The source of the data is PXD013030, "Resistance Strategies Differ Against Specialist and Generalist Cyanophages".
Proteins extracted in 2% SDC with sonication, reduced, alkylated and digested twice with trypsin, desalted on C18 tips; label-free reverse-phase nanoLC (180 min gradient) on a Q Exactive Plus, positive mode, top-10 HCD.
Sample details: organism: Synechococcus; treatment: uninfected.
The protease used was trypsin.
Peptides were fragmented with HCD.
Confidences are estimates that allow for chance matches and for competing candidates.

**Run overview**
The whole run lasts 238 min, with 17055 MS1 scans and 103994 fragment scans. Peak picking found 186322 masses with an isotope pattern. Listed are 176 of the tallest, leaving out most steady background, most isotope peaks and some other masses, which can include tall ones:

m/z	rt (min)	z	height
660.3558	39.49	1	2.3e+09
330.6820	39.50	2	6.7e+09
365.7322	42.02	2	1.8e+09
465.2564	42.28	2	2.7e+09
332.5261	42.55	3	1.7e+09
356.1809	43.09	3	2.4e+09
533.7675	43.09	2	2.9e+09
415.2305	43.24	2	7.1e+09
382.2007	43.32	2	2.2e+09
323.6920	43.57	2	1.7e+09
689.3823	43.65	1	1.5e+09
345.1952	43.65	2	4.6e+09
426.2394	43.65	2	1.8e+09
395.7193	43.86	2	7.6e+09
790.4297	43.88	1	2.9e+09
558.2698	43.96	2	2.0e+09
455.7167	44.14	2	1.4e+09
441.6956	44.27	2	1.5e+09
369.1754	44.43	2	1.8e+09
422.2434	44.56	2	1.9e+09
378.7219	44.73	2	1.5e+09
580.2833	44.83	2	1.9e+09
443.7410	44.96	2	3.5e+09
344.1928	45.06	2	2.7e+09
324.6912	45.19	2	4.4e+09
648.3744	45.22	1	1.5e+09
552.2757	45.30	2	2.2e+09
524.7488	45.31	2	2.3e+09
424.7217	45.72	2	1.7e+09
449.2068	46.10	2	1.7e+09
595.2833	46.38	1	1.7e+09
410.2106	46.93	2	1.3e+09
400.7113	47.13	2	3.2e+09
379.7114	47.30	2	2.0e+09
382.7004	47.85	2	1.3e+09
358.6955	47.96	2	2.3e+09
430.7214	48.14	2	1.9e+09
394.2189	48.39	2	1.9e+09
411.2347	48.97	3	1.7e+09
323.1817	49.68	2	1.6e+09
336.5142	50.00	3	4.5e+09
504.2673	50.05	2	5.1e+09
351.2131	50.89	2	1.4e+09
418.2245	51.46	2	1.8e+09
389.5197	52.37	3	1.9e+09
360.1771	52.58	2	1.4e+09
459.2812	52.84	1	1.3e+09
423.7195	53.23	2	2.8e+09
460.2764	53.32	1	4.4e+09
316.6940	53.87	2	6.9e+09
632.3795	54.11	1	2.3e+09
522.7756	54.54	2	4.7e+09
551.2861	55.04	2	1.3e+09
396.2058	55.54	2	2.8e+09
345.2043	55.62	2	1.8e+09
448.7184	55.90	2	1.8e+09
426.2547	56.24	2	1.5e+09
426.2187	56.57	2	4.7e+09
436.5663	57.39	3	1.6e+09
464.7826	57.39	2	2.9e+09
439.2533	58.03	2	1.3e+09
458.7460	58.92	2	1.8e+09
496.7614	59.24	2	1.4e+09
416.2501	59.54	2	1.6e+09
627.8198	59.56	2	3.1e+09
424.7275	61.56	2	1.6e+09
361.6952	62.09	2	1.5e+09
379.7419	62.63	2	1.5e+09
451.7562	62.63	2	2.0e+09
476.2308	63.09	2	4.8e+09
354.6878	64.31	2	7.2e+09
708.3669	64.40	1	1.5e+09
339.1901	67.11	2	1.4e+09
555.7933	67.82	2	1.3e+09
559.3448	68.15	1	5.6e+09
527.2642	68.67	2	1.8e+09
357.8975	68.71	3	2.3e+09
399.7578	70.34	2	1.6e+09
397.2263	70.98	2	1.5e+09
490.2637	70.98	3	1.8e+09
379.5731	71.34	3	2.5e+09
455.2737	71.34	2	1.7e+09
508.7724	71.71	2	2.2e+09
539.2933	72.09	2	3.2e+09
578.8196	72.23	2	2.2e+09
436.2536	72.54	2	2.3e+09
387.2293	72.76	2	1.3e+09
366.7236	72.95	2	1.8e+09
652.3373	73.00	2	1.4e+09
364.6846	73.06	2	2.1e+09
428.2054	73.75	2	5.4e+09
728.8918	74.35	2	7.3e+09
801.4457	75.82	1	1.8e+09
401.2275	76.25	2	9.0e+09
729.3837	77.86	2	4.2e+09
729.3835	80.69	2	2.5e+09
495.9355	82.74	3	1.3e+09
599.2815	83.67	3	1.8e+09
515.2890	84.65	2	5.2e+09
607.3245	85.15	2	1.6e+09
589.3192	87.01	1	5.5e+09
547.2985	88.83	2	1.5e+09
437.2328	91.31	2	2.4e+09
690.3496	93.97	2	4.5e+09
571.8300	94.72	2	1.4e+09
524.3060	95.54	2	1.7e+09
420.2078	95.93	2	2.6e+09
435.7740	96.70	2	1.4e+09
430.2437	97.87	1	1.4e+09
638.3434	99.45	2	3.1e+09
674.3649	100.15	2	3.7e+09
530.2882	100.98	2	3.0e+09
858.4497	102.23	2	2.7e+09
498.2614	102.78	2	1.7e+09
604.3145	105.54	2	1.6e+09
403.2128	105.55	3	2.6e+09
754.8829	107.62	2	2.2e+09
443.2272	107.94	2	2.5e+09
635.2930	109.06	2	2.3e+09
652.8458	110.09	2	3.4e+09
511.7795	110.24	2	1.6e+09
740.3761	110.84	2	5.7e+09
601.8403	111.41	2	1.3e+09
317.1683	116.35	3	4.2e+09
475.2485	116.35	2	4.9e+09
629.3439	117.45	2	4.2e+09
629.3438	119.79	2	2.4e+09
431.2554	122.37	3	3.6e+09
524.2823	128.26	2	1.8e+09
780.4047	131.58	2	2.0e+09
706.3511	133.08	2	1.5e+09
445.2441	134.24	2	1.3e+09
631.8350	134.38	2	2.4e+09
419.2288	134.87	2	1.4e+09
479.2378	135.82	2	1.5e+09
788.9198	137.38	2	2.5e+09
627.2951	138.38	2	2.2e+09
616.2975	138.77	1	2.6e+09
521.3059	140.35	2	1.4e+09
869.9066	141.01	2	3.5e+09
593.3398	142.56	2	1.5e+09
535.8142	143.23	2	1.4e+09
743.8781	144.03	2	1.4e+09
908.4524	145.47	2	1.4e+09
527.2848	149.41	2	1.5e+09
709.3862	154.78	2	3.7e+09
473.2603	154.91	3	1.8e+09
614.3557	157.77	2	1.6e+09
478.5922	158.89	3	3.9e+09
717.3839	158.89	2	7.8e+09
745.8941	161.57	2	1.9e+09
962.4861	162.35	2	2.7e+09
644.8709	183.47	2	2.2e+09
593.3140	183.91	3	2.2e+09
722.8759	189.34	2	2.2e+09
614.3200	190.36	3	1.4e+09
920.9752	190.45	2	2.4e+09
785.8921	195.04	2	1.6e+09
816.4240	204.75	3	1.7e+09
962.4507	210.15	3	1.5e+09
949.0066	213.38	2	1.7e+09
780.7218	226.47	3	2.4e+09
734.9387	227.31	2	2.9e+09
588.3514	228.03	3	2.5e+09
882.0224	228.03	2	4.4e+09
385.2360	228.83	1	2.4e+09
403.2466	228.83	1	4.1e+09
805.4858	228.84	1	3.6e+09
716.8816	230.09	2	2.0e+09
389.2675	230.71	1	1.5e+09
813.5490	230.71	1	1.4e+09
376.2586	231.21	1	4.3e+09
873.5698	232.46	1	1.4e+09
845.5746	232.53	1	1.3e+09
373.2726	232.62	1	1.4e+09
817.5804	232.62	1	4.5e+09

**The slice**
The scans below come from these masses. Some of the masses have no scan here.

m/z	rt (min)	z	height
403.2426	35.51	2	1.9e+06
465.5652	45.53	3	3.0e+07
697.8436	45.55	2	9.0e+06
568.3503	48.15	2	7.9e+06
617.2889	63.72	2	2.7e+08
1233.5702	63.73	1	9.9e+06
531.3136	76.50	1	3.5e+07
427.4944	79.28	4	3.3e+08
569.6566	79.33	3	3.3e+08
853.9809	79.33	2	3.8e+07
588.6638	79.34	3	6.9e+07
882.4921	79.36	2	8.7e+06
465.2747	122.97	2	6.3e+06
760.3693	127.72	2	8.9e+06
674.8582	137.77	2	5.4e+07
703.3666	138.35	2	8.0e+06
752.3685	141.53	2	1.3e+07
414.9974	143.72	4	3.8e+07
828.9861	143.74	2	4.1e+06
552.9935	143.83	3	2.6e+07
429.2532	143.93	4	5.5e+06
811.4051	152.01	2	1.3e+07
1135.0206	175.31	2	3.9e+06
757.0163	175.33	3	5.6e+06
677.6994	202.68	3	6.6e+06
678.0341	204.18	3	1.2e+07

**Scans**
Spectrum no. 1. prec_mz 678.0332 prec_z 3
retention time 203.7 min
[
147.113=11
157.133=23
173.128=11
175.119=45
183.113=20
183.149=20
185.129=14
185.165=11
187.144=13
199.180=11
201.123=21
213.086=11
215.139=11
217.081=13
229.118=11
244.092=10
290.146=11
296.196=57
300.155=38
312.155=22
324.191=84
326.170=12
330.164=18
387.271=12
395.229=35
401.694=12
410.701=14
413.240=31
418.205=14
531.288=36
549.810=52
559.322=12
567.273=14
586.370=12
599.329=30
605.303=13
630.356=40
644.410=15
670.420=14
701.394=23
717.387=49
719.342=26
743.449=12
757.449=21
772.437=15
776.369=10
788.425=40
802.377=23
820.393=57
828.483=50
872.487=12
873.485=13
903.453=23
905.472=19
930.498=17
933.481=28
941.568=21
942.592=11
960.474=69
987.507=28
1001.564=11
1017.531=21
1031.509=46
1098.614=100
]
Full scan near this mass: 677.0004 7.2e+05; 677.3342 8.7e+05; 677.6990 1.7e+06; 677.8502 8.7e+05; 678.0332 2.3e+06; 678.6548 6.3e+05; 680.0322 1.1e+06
Rank 1: DTLVTIQELSGTADAQLVR via the M+2 peak
Conf.: 0.90
Close rivals: none
Fragment assignments:
y1 175.119
y3 387.271
y5 586.370
y6 701.394
y7 772.437
y8 873.485
y9 930.498
y10 1017.531
b2 217.081
b3 330.164
b3-H2O 312.155

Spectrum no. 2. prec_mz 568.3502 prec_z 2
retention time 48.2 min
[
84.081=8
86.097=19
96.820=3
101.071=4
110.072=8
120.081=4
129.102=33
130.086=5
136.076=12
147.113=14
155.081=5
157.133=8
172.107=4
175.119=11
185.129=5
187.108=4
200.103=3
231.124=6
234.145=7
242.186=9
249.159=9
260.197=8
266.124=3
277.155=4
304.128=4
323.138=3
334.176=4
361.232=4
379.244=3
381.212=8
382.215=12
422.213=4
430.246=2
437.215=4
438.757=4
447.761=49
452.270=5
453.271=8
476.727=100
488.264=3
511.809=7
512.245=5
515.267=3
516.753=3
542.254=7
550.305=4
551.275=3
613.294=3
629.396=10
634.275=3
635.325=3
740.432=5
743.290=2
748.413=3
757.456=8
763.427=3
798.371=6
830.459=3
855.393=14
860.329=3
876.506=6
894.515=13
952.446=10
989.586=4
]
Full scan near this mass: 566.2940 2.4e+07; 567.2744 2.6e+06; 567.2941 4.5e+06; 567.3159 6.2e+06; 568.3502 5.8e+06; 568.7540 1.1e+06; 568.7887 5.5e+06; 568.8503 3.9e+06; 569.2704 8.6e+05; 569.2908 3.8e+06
Rank 1: LKHQGAGAILK
Conf.: 0.99
Close rivals: none
Fragment assignments:
y1 147.113
y2 260.197
y7 629.396
y8 757.456
y9 894.515
y9++ 447.761
y10++ 511.809
b2 242.186
b3 379.244
b8 763.427
b8++ 382.215
b9 876.506
b9++ 438.757
b10 989.586
y1-H2O 129.102
y1-NH3 130.086
y8-NH3 740.432
b3-H2O 361.232
b9-NH3++ 430.246
AGA internal 200.103
imm K-NH3 84.081
imm L/I 86.097
imm Q 101.071
imm H 110.072

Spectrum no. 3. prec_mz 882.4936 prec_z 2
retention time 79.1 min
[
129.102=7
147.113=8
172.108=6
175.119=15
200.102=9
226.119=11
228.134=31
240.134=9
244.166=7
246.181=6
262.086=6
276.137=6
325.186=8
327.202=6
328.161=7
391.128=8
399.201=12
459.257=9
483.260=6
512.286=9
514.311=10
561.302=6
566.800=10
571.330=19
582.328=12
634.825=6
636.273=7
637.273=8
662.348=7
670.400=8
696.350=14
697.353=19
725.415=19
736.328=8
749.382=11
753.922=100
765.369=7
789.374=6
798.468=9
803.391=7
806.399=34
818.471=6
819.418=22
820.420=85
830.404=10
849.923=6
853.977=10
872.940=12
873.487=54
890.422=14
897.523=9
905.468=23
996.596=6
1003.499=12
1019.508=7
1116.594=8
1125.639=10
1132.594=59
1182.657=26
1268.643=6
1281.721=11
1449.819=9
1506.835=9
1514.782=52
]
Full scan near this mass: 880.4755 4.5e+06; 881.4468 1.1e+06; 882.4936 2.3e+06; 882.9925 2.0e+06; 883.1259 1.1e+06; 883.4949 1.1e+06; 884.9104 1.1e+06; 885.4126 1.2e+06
Rank 1: EKPQVGEVVQVGPGK(cam)R
Conf.: 0.70
Close rivals: anything else (confidence 0.30)
Fragment assignments:
y1 175.119
y4 514.311
y5 571.330
y6 670.400
y7 798.468
y8 897.523
y9 996.596
y10 1125.639
y11 1182.657
y12 1281.721
y14 1506.835
y14++ 753.922
b4 483.260
b5 582.328
b2-H2O 240.134
a3 327.202
parent-H2O++ 873.487
PQV internal 325.186

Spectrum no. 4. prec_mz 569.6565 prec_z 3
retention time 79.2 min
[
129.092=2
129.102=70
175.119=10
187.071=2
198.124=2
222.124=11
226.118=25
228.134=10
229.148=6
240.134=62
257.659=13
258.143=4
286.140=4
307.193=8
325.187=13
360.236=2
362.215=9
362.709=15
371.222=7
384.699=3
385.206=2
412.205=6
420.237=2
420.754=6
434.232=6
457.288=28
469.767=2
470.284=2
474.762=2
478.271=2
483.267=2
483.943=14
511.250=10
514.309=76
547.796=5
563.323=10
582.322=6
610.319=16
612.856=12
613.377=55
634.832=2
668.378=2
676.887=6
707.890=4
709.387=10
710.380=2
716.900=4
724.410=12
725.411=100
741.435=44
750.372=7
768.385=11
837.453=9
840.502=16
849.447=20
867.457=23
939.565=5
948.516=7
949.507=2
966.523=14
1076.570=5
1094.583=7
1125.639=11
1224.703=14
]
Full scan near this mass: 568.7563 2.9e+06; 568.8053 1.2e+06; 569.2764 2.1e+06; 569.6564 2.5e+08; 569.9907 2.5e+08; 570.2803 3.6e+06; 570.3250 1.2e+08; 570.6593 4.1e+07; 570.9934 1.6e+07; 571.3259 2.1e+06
Rank 1: EKPQVGEVVQVGPGKR
Conf.: 0.99
Close rivals: none
Fragment assignments:
y1 175.119
y3 360.236
y4 457.288
y4++ 229.148
y5 514.309
y5++ 257.659
y6 613.377
y6++ 307.193
y7 741.435
y7++ 371.222
y8 840.502
y8++ 420.754
y9 939.565
y11 1125.639
y11++ 563.323
y12 1224.703
y12++ 612.856
y13++ 676.887
y14++ 725.411
y14+++ 483.943
b2 258.143
b5 582.322
b7 768.385
b7++ 384.699
b8 867.457
b8++ 434.232
b9 966.523
b10 1094.583
b10++ 547.796
y7-NH3 724.410
y7-NH3++ 362.709
y13-NH3++ 668.378
y14-NH3++ 716.900
b2-H2O 240.134
b7-H2O 750.372
b8-H2O 849.447
b9-H2O 948.516
b9-H2O++ 474.762
b10-H2O 1076.570
GE internal 187.071
PQ-CO internal 198.124
PQ internal 226.118
QV internal 228.134
VGE internal 286.140
PQV internal 325.187
VGEV internal 385.206
PQVGE internal 511.250
PQVGEV internal 610.319

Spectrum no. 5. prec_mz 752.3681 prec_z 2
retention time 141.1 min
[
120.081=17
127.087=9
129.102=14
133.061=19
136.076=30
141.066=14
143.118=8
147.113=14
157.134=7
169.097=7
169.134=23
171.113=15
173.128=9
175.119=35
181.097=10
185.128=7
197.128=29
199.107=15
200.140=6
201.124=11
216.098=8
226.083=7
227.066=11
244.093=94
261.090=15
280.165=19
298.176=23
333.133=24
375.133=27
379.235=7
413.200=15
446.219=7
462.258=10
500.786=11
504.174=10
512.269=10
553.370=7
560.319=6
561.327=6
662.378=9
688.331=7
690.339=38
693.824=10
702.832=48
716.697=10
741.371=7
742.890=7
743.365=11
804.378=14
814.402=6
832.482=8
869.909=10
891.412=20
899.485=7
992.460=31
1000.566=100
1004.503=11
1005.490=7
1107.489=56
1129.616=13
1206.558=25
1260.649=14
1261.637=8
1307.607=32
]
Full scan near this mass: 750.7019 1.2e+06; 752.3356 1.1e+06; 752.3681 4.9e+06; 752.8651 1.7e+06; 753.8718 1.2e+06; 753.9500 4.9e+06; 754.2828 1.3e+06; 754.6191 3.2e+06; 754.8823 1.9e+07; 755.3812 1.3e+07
Rank 1: DQMEPAGLTVSDLK
Conf.: 0.99
Close rivals: none
Fragment assignments:
y1 147.113
y4 462.258
y5 561.327
y6 662.378
y8 832.482
y10 1000.566
y10++ 500.786
y11 1129.616
y12 1260.649
b2 244.093
b3 375.133
b4 504.174
y1-H2O 129.102
b2-H2O 226.083
b2-NH3 227.066
a2 216.098
parent-H2O++ 743.365

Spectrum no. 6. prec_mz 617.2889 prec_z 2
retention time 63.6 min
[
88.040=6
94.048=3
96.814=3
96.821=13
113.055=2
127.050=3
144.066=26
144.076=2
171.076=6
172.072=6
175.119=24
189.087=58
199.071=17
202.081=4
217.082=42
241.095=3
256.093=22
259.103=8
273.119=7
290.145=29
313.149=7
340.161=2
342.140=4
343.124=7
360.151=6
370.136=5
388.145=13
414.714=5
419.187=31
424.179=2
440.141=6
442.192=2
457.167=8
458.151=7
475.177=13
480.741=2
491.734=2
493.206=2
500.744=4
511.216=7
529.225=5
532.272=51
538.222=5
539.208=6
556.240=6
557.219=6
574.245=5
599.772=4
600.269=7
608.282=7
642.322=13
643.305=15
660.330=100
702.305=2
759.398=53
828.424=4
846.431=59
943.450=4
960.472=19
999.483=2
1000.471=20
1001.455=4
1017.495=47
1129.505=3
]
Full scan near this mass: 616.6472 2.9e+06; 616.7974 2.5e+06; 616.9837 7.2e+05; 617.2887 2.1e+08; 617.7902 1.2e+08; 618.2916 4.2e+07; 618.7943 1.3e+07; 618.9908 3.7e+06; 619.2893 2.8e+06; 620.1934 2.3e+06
Rank 1: DTGNSVQLEDR
Conf.: 0.99
Close rivals: none
Fragment assignments:
y1 175.119
y2 290.145
y3 419.187
y4 532.272
y5 660.330
y6 759.398
y7 846.431
y8 960.472
y8++ 480.741
y9 1017.495
b2 217.082
b4 388.145
b5 475.177
b6 574.245
b7 702.305
y2-NH3 273.119
y5-H2O 642.322
y5-NH3 643.305
y7-H2O 828.424
y7-H2O++ 414.714
y8-NH3 943.450
y9-H2O 999.483
y9-NH3 1000.471
b2-H2O 199.071
b3-H2O 256.093
b4-H2O 370.136
b5-H2O 457.167
b5-NH3 458.151
b6-H2O 556.240
b6-NH3 557.219
a1 88.040
a2 189.087
a4 360.151
parent-H2O++ 608.282
GN-CO internal 144.076
GN internal 172.072
NS internal 202.081
GNS-H2O internal 241.095
GNS internal 259.103

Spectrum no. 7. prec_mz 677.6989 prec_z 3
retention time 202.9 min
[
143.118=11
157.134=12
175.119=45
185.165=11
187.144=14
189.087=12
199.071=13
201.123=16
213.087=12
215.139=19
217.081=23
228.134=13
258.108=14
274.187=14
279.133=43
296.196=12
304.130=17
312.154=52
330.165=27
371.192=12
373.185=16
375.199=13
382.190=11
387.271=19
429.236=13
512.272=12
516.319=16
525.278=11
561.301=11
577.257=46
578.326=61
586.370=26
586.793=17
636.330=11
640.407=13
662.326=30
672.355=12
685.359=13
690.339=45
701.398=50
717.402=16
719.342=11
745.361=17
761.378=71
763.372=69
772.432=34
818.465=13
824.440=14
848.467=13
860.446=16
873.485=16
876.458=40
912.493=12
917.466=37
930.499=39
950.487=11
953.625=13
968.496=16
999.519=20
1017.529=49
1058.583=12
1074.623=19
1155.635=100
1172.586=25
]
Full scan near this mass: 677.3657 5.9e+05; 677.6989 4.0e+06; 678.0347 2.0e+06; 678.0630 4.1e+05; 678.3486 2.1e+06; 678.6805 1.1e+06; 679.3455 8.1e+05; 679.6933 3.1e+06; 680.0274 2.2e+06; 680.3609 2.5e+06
Rank 1: DTLVTIQELSGTADAQLVR via the M+1 peak
Conf.: 0.99
Close rivals: none
Fragment assignments:
y1 175.119
y2 274.187
y3 387.271
y5 586.370
y6 701.398
y7 772.432
y8 873.485
y9 930.499
y10 1017.529
b2 217.081
b3 330.165
b4 429.236
y9-H2O 912.493
y10-H2O 999.519
y13-H2O++ 685.359
b2-H2O 199.071
b3-H2O 312.154
b5-H2O 512.272
a2 189.087
ADA internal 258.108
IQE internal 371.192

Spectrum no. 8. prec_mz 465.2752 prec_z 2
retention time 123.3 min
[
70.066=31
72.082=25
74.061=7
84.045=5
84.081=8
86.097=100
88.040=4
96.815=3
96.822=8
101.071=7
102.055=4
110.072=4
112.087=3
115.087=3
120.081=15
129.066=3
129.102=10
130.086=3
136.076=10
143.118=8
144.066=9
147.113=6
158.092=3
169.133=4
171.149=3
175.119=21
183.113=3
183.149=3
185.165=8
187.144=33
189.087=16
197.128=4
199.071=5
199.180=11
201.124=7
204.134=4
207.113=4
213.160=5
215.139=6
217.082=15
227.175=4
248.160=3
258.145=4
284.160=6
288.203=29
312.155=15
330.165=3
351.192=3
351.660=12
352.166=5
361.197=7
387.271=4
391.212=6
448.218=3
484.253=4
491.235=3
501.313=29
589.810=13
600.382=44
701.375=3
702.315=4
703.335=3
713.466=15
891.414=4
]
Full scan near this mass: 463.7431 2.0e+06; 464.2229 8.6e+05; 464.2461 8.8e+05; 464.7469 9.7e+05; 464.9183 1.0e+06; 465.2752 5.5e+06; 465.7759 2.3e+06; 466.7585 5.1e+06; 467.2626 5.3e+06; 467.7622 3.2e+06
Rank 1: DTIVNVLR
Conf.: 0.99
Close rivals: none
Fragment assignments:
y1 175.119
y2 288.203
y3 387.271
y4 501.313
y5 600.382
y6 713.466
b2 217.082
b3 330.165
y1-NH3 158.092
b2-H2O 199.071
b3-H2O 312.155
a1 88.040
a2 189.087
IV-CO internal 185.165
TI-CO internal 187.144
TI-H2O internal 197.128
IV internal 213.160
TI internal 215.139
imm V 72.082
imm T 74.061
imm L/I 86.097
imm R-NH3 112.087

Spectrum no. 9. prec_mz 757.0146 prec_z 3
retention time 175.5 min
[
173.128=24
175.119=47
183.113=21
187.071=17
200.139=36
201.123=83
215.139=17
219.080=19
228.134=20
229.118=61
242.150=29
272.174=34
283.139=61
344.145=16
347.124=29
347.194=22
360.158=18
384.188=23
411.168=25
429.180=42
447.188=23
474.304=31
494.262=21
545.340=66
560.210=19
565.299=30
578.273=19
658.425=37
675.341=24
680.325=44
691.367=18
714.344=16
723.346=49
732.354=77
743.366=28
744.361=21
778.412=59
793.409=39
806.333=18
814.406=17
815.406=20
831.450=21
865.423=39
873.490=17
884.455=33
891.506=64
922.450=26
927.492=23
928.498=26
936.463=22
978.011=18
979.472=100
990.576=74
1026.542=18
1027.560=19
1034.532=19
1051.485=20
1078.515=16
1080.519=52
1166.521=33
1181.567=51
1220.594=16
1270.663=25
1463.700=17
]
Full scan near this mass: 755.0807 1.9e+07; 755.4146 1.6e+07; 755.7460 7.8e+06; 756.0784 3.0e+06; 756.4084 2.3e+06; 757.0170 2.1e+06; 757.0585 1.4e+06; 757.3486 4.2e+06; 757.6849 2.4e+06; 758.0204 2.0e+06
Rank 1: EVMSMVEPGQTTGELDAFAEK
Conf.: 0.99
Close rivals: none
Fragment assignments:
y3 347.194
y4 494.262
y5 565.299
y6 680.325
y7 793.409
y8 922.450
y9 979.472
y10 1080.519
y11 1181.567
y14 1463.700
y14++ 732.354
b2 229.118
b3 360.158
b4 447.188
y14-H2O++ 723.346
b4-H2O 429.180
a2 201.123
PGQ internal 283.139
PGQT internal 384.188

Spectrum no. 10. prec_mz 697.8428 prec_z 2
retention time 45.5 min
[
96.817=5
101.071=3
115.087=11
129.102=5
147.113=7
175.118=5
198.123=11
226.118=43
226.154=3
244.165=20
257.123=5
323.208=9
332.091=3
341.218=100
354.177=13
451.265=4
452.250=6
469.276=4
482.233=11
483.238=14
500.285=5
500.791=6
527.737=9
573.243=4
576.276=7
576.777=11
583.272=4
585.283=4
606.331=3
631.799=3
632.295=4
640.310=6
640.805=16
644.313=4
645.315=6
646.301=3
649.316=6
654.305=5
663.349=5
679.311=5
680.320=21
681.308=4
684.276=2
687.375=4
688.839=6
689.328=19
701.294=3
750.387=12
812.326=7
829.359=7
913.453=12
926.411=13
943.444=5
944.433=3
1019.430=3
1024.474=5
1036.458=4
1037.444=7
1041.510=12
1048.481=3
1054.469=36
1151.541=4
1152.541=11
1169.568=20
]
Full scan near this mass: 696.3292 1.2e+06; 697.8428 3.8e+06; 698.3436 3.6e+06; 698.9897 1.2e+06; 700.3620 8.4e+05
Rank 1: PQQQYSGHQPPK
Conf.: 0.99
Close rivals: none
Fragment assignments:
y1 147.113
y2 244.165
y3 341.218
y4 469.276
y5 606.331
y6 663.349
y7 750.387
y8 913.453
y9 1041.510
y10 1169.568
y10++ 585.283
y11++ 649.316
b2 226.118
b3 354.177
b4 482.233
b8 926.411
b9 1054.469
b9++ 527.737
y1-H2O 129.102
y2-H2O 226.154
y3-H2O 323.208
y4-H2O 451.265
y4-NH3 452.250
y9-NH3 1024.474
y10-NH3 1152.541
y10-NH3++ 576.777
y11-H2O++ 640.310
y11-NH3++ 640.805
b9-H2O 1036.458
b9-NH3 1037.444
a2 198.123
parent-H2O++ 688.839
parent-NH3++ 689.328
QQ internal 257.123
imm Q 101.071

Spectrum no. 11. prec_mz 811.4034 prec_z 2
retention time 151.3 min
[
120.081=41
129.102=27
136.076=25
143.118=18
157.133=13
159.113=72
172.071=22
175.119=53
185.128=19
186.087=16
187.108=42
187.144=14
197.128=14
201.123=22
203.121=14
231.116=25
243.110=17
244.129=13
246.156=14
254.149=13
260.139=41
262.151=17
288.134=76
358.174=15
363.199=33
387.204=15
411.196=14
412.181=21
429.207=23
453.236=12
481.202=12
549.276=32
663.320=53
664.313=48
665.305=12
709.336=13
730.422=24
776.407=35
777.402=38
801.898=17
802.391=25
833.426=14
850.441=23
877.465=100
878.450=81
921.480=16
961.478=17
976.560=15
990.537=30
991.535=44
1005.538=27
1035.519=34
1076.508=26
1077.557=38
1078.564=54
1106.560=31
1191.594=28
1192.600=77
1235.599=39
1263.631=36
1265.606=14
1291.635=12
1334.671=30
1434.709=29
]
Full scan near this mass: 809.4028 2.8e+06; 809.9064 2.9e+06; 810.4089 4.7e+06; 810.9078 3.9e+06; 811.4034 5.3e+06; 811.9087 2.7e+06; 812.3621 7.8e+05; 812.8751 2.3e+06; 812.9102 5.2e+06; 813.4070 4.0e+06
Rank 1: TWVEANATQEVFAR
Conf.: 0.99
Close rivals: none
Fragment assignments:
y1 175.119
y2 246.156
y7 850.441
y8 921.480
y9 1035.519
y10 1106.560
y11 1235.599
y12 1334.671
b2 288.134
b3 387.204
a2 260.139
parent-H2O++ 802.391
ANAT internal 358.174
imm F 120.081

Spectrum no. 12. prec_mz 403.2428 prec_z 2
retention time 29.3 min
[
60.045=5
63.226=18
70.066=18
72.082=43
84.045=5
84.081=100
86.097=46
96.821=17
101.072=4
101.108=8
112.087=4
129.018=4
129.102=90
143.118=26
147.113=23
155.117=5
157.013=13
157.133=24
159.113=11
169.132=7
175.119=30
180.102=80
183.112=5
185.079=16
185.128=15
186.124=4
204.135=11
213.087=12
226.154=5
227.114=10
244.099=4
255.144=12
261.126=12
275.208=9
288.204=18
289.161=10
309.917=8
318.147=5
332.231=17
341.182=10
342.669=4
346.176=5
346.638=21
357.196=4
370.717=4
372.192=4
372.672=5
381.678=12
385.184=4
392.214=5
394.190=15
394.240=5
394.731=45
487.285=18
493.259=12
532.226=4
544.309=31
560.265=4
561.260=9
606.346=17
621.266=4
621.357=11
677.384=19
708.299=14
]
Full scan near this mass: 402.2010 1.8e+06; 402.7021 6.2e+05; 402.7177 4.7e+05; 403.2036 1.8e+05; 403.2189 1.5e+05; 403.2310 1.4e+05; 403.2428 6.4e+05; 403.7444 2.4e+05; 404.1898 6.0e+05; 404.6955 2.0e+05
Rank 1: KALTTSGK
Conf.: 0.99
Close rivals: none
Fragment assignments:
y1 147.113
y2 204.135
y4 392.214
y5 493.259
y6 606.346
y7 677.384
y1-H2O 129.102
y2-H2O 186.124
b2-NH3 183.112
a1 101.108
parent-H2O++ 394.240
parent-NH3++ 394.731
imm S 60.045
imm K-NH3 84.081
imm L/I 86.097

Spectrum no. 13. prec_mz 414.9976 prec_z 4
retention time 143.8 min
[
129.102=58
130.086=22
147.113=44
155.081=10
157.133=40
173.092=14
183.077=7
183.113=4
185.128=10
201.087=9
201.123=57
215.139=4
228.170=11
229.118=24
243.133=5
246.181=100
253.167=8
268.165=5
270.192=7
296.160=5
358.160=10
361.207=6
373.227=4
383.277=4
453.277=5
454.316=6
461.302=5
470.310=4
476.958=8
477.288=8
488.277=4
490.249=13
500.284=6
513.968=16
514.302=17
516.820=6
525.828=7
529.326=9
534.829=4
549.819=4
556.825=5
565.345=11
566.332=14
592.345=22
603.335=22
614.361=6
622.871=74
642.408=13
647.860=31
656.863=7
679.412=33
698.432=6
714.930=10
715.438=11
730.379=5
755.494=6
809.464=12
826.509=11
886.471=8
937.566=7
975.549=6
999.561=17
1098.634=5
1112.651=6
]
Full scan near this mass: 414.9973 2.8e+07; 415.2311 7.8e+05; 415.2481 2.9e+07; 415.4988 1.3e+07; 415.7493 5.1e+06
Rank 1: VEAIIRPFKLEDVK
Conf.: 0.99
Close rivals: none
Fragment assignments:
y1 147.113
y2 246.181
y3 361.207
y4 490.249
y5 603.335
y8 975.549
y8++ 488.277
y9++ 566.332
y10++ 622.871
y11++ 679.412
y11+++ 453.277
y12++ 714.930
y12+++ 476.958
b2 229.118
y1-H2O 129.102
y1-NH3 130.086
y2-H2O 228.170
y10-NH3++ 614.361
a2 201.123
AI-CO internal 157.133
EA-CO internal 173.092
EA-H2O internal 183.077
AI internal 185.128
EA internal 201.087
LE-CO internal 215.139
LE internal 243.133
IR internal 270.192
LED internal 358.160
IIR internal 383.277
AIIR internal 454.316
RPFK internal 529.326
PFKLED internal 730.379
y12+++ isotope 477.288
y12++ isotope 715.438

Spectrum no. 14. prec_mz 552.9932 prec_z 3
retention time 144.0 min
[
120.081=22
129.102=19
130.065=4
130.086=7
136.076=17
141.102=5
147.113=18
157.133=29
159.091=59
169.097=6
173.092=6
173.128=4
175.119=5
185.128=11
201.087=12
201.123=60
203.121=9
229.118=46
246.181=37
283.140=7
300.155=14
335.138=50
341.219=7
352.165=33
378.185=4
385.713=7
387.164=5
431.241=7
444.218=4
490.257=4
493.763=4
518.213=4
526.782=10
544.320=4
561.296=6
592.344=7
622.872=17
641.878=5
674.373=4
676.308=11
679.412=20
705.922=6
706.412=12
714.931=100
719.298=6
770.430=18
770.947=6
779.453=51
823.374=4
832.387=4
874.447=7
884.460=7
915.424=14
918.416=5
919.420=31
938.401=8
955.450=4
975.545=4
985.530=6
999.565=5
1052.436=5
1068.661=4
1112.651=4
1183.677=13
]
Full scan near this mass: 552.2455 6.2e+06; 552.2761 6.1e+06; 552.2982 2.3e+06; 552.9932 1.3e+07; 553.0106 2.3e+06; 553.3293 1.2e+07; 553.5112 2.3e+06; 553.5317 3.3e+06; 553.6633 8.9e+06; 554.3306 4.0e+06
Same neutral mass as scan 13, at another charge and at about the same time. The peaks in common include scan 13's b2, y1, y2, y8, y10++, y11++ and y12++.
Rank 1: VEAIIRPFKLEDVK
Conf.: 0.99
Close rivals: none
Fragment assignments:
y1 147.113
y2 246.181
y8 975.545
y10++ 622.872
y11++ 679.412
y12++ 714.931
y13++ 779.453
b2 229.118
b3 300.155
y1-H2O 129.102
y1-NH3 130.086
y7-NH3++ 431.241
y12-H2O++ 705.922
y13-NH3++ 770.947
a2 201.123
AI-CO internal 157.133
EA-CO internal 173.092
AI internal 185.128
EA internal 201.087
imm F 120.081

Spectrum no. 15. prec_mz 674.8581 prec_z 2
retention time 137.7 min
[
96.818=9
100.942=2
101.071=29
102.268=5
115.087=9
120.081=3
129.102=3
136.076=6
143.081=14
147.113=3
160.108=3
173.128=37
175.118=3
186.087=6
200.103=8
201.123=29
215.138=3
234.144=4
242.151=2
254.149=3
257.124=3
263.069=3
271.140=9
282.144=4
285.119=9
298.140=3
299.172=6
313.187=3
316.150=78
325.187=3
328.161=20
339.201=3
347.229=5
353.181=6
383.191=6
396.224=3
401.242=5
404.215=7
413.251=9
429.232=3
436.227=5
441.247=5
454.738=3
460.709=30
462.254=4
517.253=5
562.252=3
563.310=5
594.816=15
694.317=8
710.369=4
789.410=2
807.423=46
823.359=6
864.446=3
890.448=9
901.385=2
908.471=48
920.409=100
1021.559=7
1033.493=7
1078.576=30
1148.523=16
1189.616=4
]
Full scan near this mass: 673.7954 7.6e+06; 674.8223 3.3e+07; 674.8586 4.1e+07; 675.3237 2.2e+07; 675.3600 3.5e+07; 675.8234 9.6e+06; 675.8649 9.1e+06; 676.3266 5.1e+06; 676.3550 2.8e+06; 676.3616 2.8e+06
Rank 1: AAQGITPFTDLSK
Conf.: 0.99
Close rivals: none
Fragment assignments:
y1 147.113
y2 234.144
y3 347.229
y4 462.254
y6 710.369
y7 807.423
y7++ 404.215
y8 908.471
y8++ 454.738
y9 1021.559
y10 1078.576
b2 143.081
b3 271.140
b4 328.161
b5 441.247
y1-H2O 129.102
y7-H2O 789.410
y11-NH3 1189.616
y11-H2O++ 594.816
a2 115.087
a5 413.251
AQG internal 257.124
QGI internal 299.172
imm Q 101.071
imm F 120.081
Probable co-eluting peptide: SLDLPEEENFR, charge 2, m/z 674.82; its peaks: y1 175.118, b2 201.123, b3 316.150, b4 429.232, y3 436.227, y5 694.317, y6 823.359, y7 920.409, y8 1033.493, y9 1148.523

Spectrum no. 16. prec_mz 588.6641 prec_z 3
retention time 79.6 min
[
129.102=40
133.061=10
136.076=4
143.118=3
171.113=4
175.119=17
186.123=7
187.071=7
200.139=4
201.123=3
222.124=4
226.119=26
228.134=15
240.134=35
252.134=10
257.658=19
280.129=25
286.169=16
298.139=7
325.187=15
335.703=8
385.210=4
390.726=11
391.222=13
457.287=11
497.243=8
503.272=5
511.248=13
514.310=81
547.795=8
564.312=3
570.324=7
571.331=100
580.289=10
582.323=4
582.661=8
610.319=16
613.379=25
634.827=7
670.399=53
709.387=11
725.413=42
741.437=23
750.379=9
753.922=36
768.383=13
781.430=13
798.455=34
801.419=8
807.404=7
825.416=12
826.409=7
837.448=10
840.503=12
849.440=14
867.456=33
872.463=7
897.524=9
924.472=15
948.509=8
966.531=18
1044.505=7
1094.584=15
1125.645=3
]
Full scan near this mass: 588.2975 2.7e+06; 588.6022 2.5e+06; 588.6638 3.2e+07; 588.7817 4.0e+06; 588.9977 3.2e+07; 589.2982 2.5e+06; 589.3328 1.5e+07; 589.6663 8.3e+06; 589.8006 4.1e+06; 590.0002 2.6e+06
Against scan 4, this peptide measures about 57.02 Da heavier. The peaks in common include scan 4's b5, b7, b8, b9, b10, b10++ and y1. Shifted by that mass, divided by the ion's charge: that scan's y4 to 514.310, y4++ to 257.658, y5 to 571.331, y5++ to 286.169, y6 to 670.399.
Rank 1: EKPQVGEVVQVGPGK(cam)R
Conf.: 0.70
Close rivals: anything else (confidence 0.30)
Fragment assignments:
y1 175.119
y4 514.310
y4++ 257.658
y5 571.331
y5++ 286.169
y6 670.399
y6++ 335.703
y7 798.455
y8 897.524
y10 1125.645
y14++ 753.922
b5 582.323
b7 768.383
b8 867.456
b9 966.531
b10 1094.584
b10++ 547.795
y7-NH3 781.430
y7-NH3++ 391.222
b2-H2O 240.134
b5-H2O 564.312
b7-H2O 750.379
b8-H2O 849.440
b9-H2O 948.509
parent-H2O+++ 582.661
GE internal 187.071
QV-CO internal 200.139
PQ internal 226.119
QV internal 228.134
PQV internal 325.187
VGEV internal 385.210
PQVGE internal 511.248
PQVGEV internal 610.319

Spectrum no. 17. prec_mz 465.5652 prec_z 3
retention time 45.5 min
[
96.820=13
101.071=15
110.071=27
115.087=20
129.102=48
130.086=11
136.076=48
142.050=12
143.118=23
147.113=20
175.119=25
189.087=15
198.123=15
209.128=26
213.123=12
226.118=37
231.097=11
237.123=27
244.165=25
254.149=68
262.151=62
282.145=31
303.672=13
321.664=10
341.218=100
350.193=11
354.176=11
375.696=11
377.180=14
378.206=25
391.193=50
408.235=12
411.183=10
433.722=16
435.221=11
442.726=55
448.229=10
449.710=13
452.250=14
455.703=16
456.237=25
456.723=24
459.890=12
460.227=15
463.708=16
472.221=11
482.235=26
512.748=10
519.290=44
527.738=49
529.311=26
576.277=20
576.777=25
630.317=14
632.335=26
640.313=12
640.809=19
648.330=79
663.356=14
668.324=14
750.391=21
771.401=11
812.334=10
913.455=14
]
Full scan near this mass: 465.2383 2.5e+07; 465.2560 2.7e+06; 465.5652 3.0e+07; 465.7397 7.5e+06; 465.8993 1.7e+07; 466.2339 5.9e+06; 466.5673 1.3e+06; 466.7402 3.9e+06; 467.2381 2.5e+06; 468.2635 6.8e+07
The same neutral mass as scan 10, at another charge and at about the same time. Recurring here: scan 10's b4, b9++, y1, y2, y3, y6, y7 and y8.
Rank 1: PQQQYSGHQPPK
Conf.: 0.99
Close rivals: none
Fragment assignments:
y1 147.113
y2 244.165
y3 341.218
y5++ 303.672
y6 663.356
y7 750.391
y7++ 375.696
y8 913.455
b2 226.118
b3 354.176
b4 482.235
b8++ 463.708
b9++ 527.738
y1-H2O 129.102
y1-NH3 130.086
y4-NH3 452.250
y8-H2O++ 448.229
y9-NH3++ 512.748
y10-H2O++ 576.277
y10-NH3++ 576.777
y11-H2O++ 640.313
y11-NH3++ 640.809
a2 198.123
parent-NH3+++ 459.890
HQPP internal 460.227
imm Q 101.071
imm H 110.071
imm Y 136.076

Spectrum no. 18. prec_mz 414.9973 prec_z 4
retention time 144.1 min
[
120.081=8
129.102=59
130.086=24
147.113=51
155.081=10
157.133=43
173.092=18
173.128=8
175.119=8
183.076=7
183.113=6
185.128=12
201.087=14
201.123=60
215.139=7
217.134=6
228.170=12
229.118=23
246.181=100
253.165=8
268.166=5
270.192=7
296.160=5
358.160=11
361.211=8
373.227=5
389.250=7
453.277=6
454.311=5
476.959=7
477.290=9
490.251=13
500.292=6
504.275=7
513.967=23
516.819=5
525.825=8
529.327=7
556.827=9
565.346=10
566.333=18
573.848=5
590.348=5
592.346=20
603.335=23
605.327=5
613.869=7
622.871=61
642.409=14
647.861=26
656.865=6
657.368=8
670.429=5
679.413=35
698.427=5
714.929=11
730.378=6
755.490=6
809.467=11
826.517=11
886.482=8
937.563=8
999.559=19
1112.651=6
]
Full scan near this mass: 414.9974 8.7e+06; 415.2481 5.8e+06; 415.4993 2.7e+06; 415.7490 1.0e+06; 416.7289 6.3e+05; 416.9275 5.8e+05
Same precursor as scan 13 and at about the same time. Recurring here: scan 13's y4, y5, y9++, y10++, y11++, y11+++, y12++ and y12+++.
Rank 1: VEAIIRPFKLEDVK
Conf.: 0.99
Close rivals: none
Fragment assignments:
y1 147.113
y2 246.181
y3 361.211
y4 490.251
y5 603.335
y9++ 566.333
y10++ 622.871
y11++ 679.413
y11+++ 453.277
y12++ 714.929
y12+++ 476.959
b2 229.118
y1-H2O 129.102
y1-NH3 130.086
y2-H2O 228.170
y10-H2O++ 613.869
a2 201.123
AI-CO internal 157.133
EA-CO internal 173.092
EA-H2O internal 183.076
AI internal 185.128
EA internal 201.087
IR internal 270.192
LED internal 358.160
AIIR internal 454.311
RPFK internal 529.327
PFKLED internal 730.378
imm F 120.081
y12+++ isotope 477.290

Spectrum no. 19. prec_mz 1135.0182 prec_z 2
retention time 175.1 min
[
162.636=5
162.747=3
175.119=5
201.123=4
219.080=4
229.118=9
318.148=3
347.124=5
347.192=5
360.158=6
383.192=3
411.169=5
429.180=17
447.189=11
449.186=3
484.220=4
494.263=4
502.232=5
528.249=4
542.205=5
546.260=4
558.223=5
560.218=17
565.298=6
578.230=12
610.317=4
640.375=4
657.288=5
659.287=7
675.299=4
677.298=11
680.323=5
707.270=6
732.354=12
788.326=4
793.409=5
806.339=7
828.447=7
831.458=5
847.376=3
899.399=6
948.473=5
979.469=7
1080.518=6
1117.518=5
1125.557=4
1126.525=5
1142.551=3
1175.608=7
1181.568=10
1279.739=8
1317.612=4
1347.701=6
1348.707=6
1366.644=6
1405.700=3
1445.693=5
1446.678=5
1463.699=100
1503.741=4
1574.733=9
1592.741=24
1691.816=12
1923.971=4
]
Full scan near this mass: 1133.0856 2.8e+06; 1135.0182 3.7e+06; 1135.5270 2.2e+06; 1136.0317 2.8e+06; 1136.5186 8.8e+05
The same neutral mass as scan 9, at another charge and at about the same time. Recurring here: that scan's y5, y6, y7, y9, y10, y11, y14 and y14++.
Rank 1: EVMSMVEPGQTTGELDAFAEK
Conf.: 0.99
Close rivals: none
Fragment assignments:
y3 347.192
y4 494.263
y5 565.298
y6 680.323
y7 793.409
y9 979.469
y10 1080.518
y11 1181.568
y13 1366.644
y14 1463.699
y14++ 732.354
y15 1592.741
y16 1691.816
b2 229.118
b3 360.158
b4 447.189
b5 578.230
b6 677.298
b7 806.339
y14-H2O 1445.693
y14-NH3 1446.678
y15-H2O 1574.733
b4-H2O 429.180
b5-H2O 560.218
b6-H2O 659.287
b7-H2O 788.326
a2 201.123
MS internal 219.080
VMS internal 318.148
VEPG internal 383.192
VMSM internal 449.186

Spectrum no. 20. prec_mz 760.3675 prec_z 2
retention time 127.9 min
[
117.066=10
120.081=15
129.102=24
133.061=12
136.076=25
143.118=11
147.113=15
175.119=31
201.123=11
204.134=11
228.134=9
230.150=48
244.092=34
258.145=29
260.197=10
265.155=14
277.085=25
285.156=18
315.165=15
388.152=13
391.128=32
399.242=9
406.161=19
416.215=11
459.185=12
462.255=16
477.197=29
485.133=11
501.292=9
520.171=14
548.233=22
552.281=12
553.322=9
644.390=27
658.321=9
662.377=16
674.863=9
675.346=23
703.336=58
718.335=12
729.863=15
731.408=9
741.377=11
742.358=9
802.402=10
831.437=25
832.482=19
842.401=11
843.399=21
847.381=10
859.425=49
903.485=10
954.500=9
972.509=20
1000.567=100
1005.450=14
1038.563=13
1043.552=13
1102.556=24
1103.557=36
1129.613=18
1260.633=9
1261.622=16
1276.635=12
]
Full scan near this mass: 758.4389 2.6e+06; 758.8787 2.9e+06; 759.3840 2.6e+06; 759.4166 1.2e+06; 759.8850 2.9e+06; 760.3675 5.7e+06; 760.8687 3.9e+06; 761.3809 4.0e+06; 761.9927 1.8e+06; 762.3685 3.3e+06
Compared with scan 5, the neutral mass is about 16.00 Da heavier. Shared peaks include that scan's b2, y1, y4, y6, y8, y10 and y11. Shifted by that mass: that scan's b3 to 391.128, b4 to 520.171, y12 to 1276.635.
Rank 1: DQM(ox)EPAGLTVSDLK
Conf.: 0.99
Close rivals: none
Fragment assignments:
y1 147.113
y2 260.197
y4 462.255
y6 662.377
y8 832.482
y10 1000.567
y11 1129.613
y12 1276.635
b2 244.092
b3 391.128
b4 520.171
y1-H2O 129.102

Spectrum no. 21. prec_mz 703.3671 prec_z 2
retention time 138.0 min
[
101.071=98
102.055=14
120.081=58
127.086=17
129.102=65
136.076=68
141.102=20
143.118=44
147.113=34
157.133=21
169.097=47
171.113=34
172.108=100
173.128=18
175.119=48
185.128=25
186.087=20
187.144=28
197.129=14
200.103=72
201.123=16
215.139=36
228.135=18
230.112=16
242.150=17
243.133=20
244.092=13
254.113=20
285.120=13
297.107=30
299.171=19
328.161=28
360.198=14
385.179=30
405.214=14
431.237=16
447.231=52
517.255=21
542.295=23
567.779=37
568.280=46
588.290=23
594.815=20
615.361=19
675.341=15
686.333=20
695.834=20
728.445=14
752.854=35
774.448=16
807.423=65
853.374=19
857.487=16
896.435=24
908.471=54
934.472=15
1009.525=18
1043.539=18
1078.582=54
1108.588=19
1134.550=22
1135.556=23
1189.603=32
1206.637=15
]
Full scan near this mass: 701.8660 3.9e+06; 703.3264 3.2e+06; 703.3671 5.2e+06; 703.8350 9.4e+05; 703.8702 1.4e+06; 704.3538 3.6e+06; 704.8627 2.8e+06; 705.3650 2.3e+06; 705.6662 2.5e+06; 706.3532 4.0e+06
Against scan 15, this peptide measures about 57.02 Da heavier. Shared peaks include scan 15's y1, y7, y8 and y10. Shifted by that mass: that scan's b2 to 200.103, b3 to 328.161, b4 to 385.179.
Rank 1: (cam)-AAQGITPFTDLSK
Conf.: 0.65
Close rivals: anything else (confidence 0.35)
Fragment assignments:
y1 147.113
y7 807.423
y8 908.471
y10 1078.582
y11 1206.637
b2 200.103
b3 328.161
b4 385.179
y1-H2O 129.102
y11-NH3 1189.603
y11-H2O++ 594.815
a1 101.071
a2 172.108
QGI internal 299.171
imm F 120.081

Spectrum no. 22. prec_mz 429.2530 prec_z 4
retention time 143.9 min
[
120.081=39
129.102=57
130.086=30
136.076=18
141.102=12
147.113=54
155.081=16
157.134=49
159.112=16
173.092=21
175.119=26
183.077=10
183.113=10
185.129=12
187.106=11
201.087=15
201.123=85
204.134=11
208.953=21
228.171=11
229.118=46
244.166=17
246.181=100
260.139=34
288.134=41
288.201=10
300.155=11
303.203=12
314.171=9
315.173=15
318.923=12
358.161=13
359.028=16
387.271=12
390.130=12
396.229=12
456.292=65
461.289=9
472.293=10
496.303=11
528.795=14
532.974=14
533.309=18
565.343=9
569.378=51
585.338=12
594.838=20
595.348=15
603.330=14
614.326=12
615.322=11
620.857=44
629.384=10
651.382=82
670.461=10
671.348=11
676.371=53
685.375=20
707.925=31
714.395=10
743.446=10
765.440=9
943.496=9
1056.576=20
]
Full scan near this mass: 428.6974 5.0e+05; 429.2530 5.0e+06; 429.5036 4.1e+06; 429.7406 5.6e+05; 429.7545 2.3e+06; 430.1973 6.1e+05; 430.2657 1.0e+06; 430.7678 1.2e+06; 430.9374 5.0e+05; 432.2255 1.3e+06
Relative to scan 13, this peptide measures about 57.02 Da heavier. Recurring here: that scan's b2, y1, y2 and y5. Shifted by that mass, divided by the ion's charge: scan 13's y9++ to 594.838, y10++ to 651.382, y11++ to 707.925, y12++ to 743.446.
Rank 1: VEAIIRPFK(cam)LEDVK
Conf.: 0.65
Close rivals: anything else (confidence 0.35)
Fragment assignments:
y1 147.113
y2 246.181
y5 603.330
y9++ 594.838
y10++ 651.382
y11++ 707.925
y12++ 743.446
b2 229.118
b3 300.155
y1-H2O 129.102
y1-NH3 130.086
y2-H2O 228.171
a2 201.123
EAI internal 314.171
LED internal 358.161
imm F 120.081

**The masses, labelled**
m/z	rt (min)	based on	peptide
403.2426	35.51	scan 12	KALTTSGK
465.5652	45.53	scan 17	PQQQYSGHQPPK
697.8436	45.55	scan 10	PQQQYSGHQPPK
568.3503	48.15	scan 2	LKHQGAGAILK
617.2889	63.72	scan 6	DTGNSVQLEDR
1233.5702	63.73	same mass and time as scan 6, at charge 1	DTGNSVQLEDR
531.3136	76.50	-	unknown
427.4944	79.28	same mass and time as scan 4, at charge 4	EKPQVGEVVQVGPGKR
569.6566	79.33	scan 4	EKPQVGEVVQVGPGKR
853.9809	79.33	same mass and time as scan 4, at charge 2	EKPQVGEVVQVGPGKR
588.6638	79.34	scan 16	EKPQVGEVVQVGPGK(cam)R (uncertain)
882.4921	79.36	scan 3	EKPQVGEVVQVGPGK(cam)R (uncertain)
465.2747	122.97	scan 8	DTIVNVLR
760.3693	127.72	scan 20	DQM(ox)EPAGLTVSDLK
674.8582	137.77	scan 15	AAQGITPFTDLSK
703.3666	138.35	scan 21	(cam)-AAQGITPFTDLSK (uncertain)
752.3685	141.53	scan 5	DQMEPAGLTVSDLK
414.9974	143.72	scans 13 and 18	VEAIIRPFKLEDVK
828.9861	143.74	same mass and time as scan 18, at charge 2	VEAIIRPFKLEDVK
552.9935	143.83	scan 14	VEAIIRPFKLEDVK
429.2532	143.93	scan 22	VEAIIRPFK(cam)LEDVK (uncertain)
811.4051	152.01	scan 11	TWVEANATQEVFAR
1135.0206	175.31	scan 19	EVMSMVEPGQTTGELDAFAEK
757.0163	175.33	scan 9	EVMSMVEPGQTTGELDAFAEK
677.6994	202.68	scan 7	DTLVTIQELSGTADAQLVR via the M+1 peak
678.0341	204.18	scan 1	DTLVTIQELSGTADAQLVR via the M+2 peak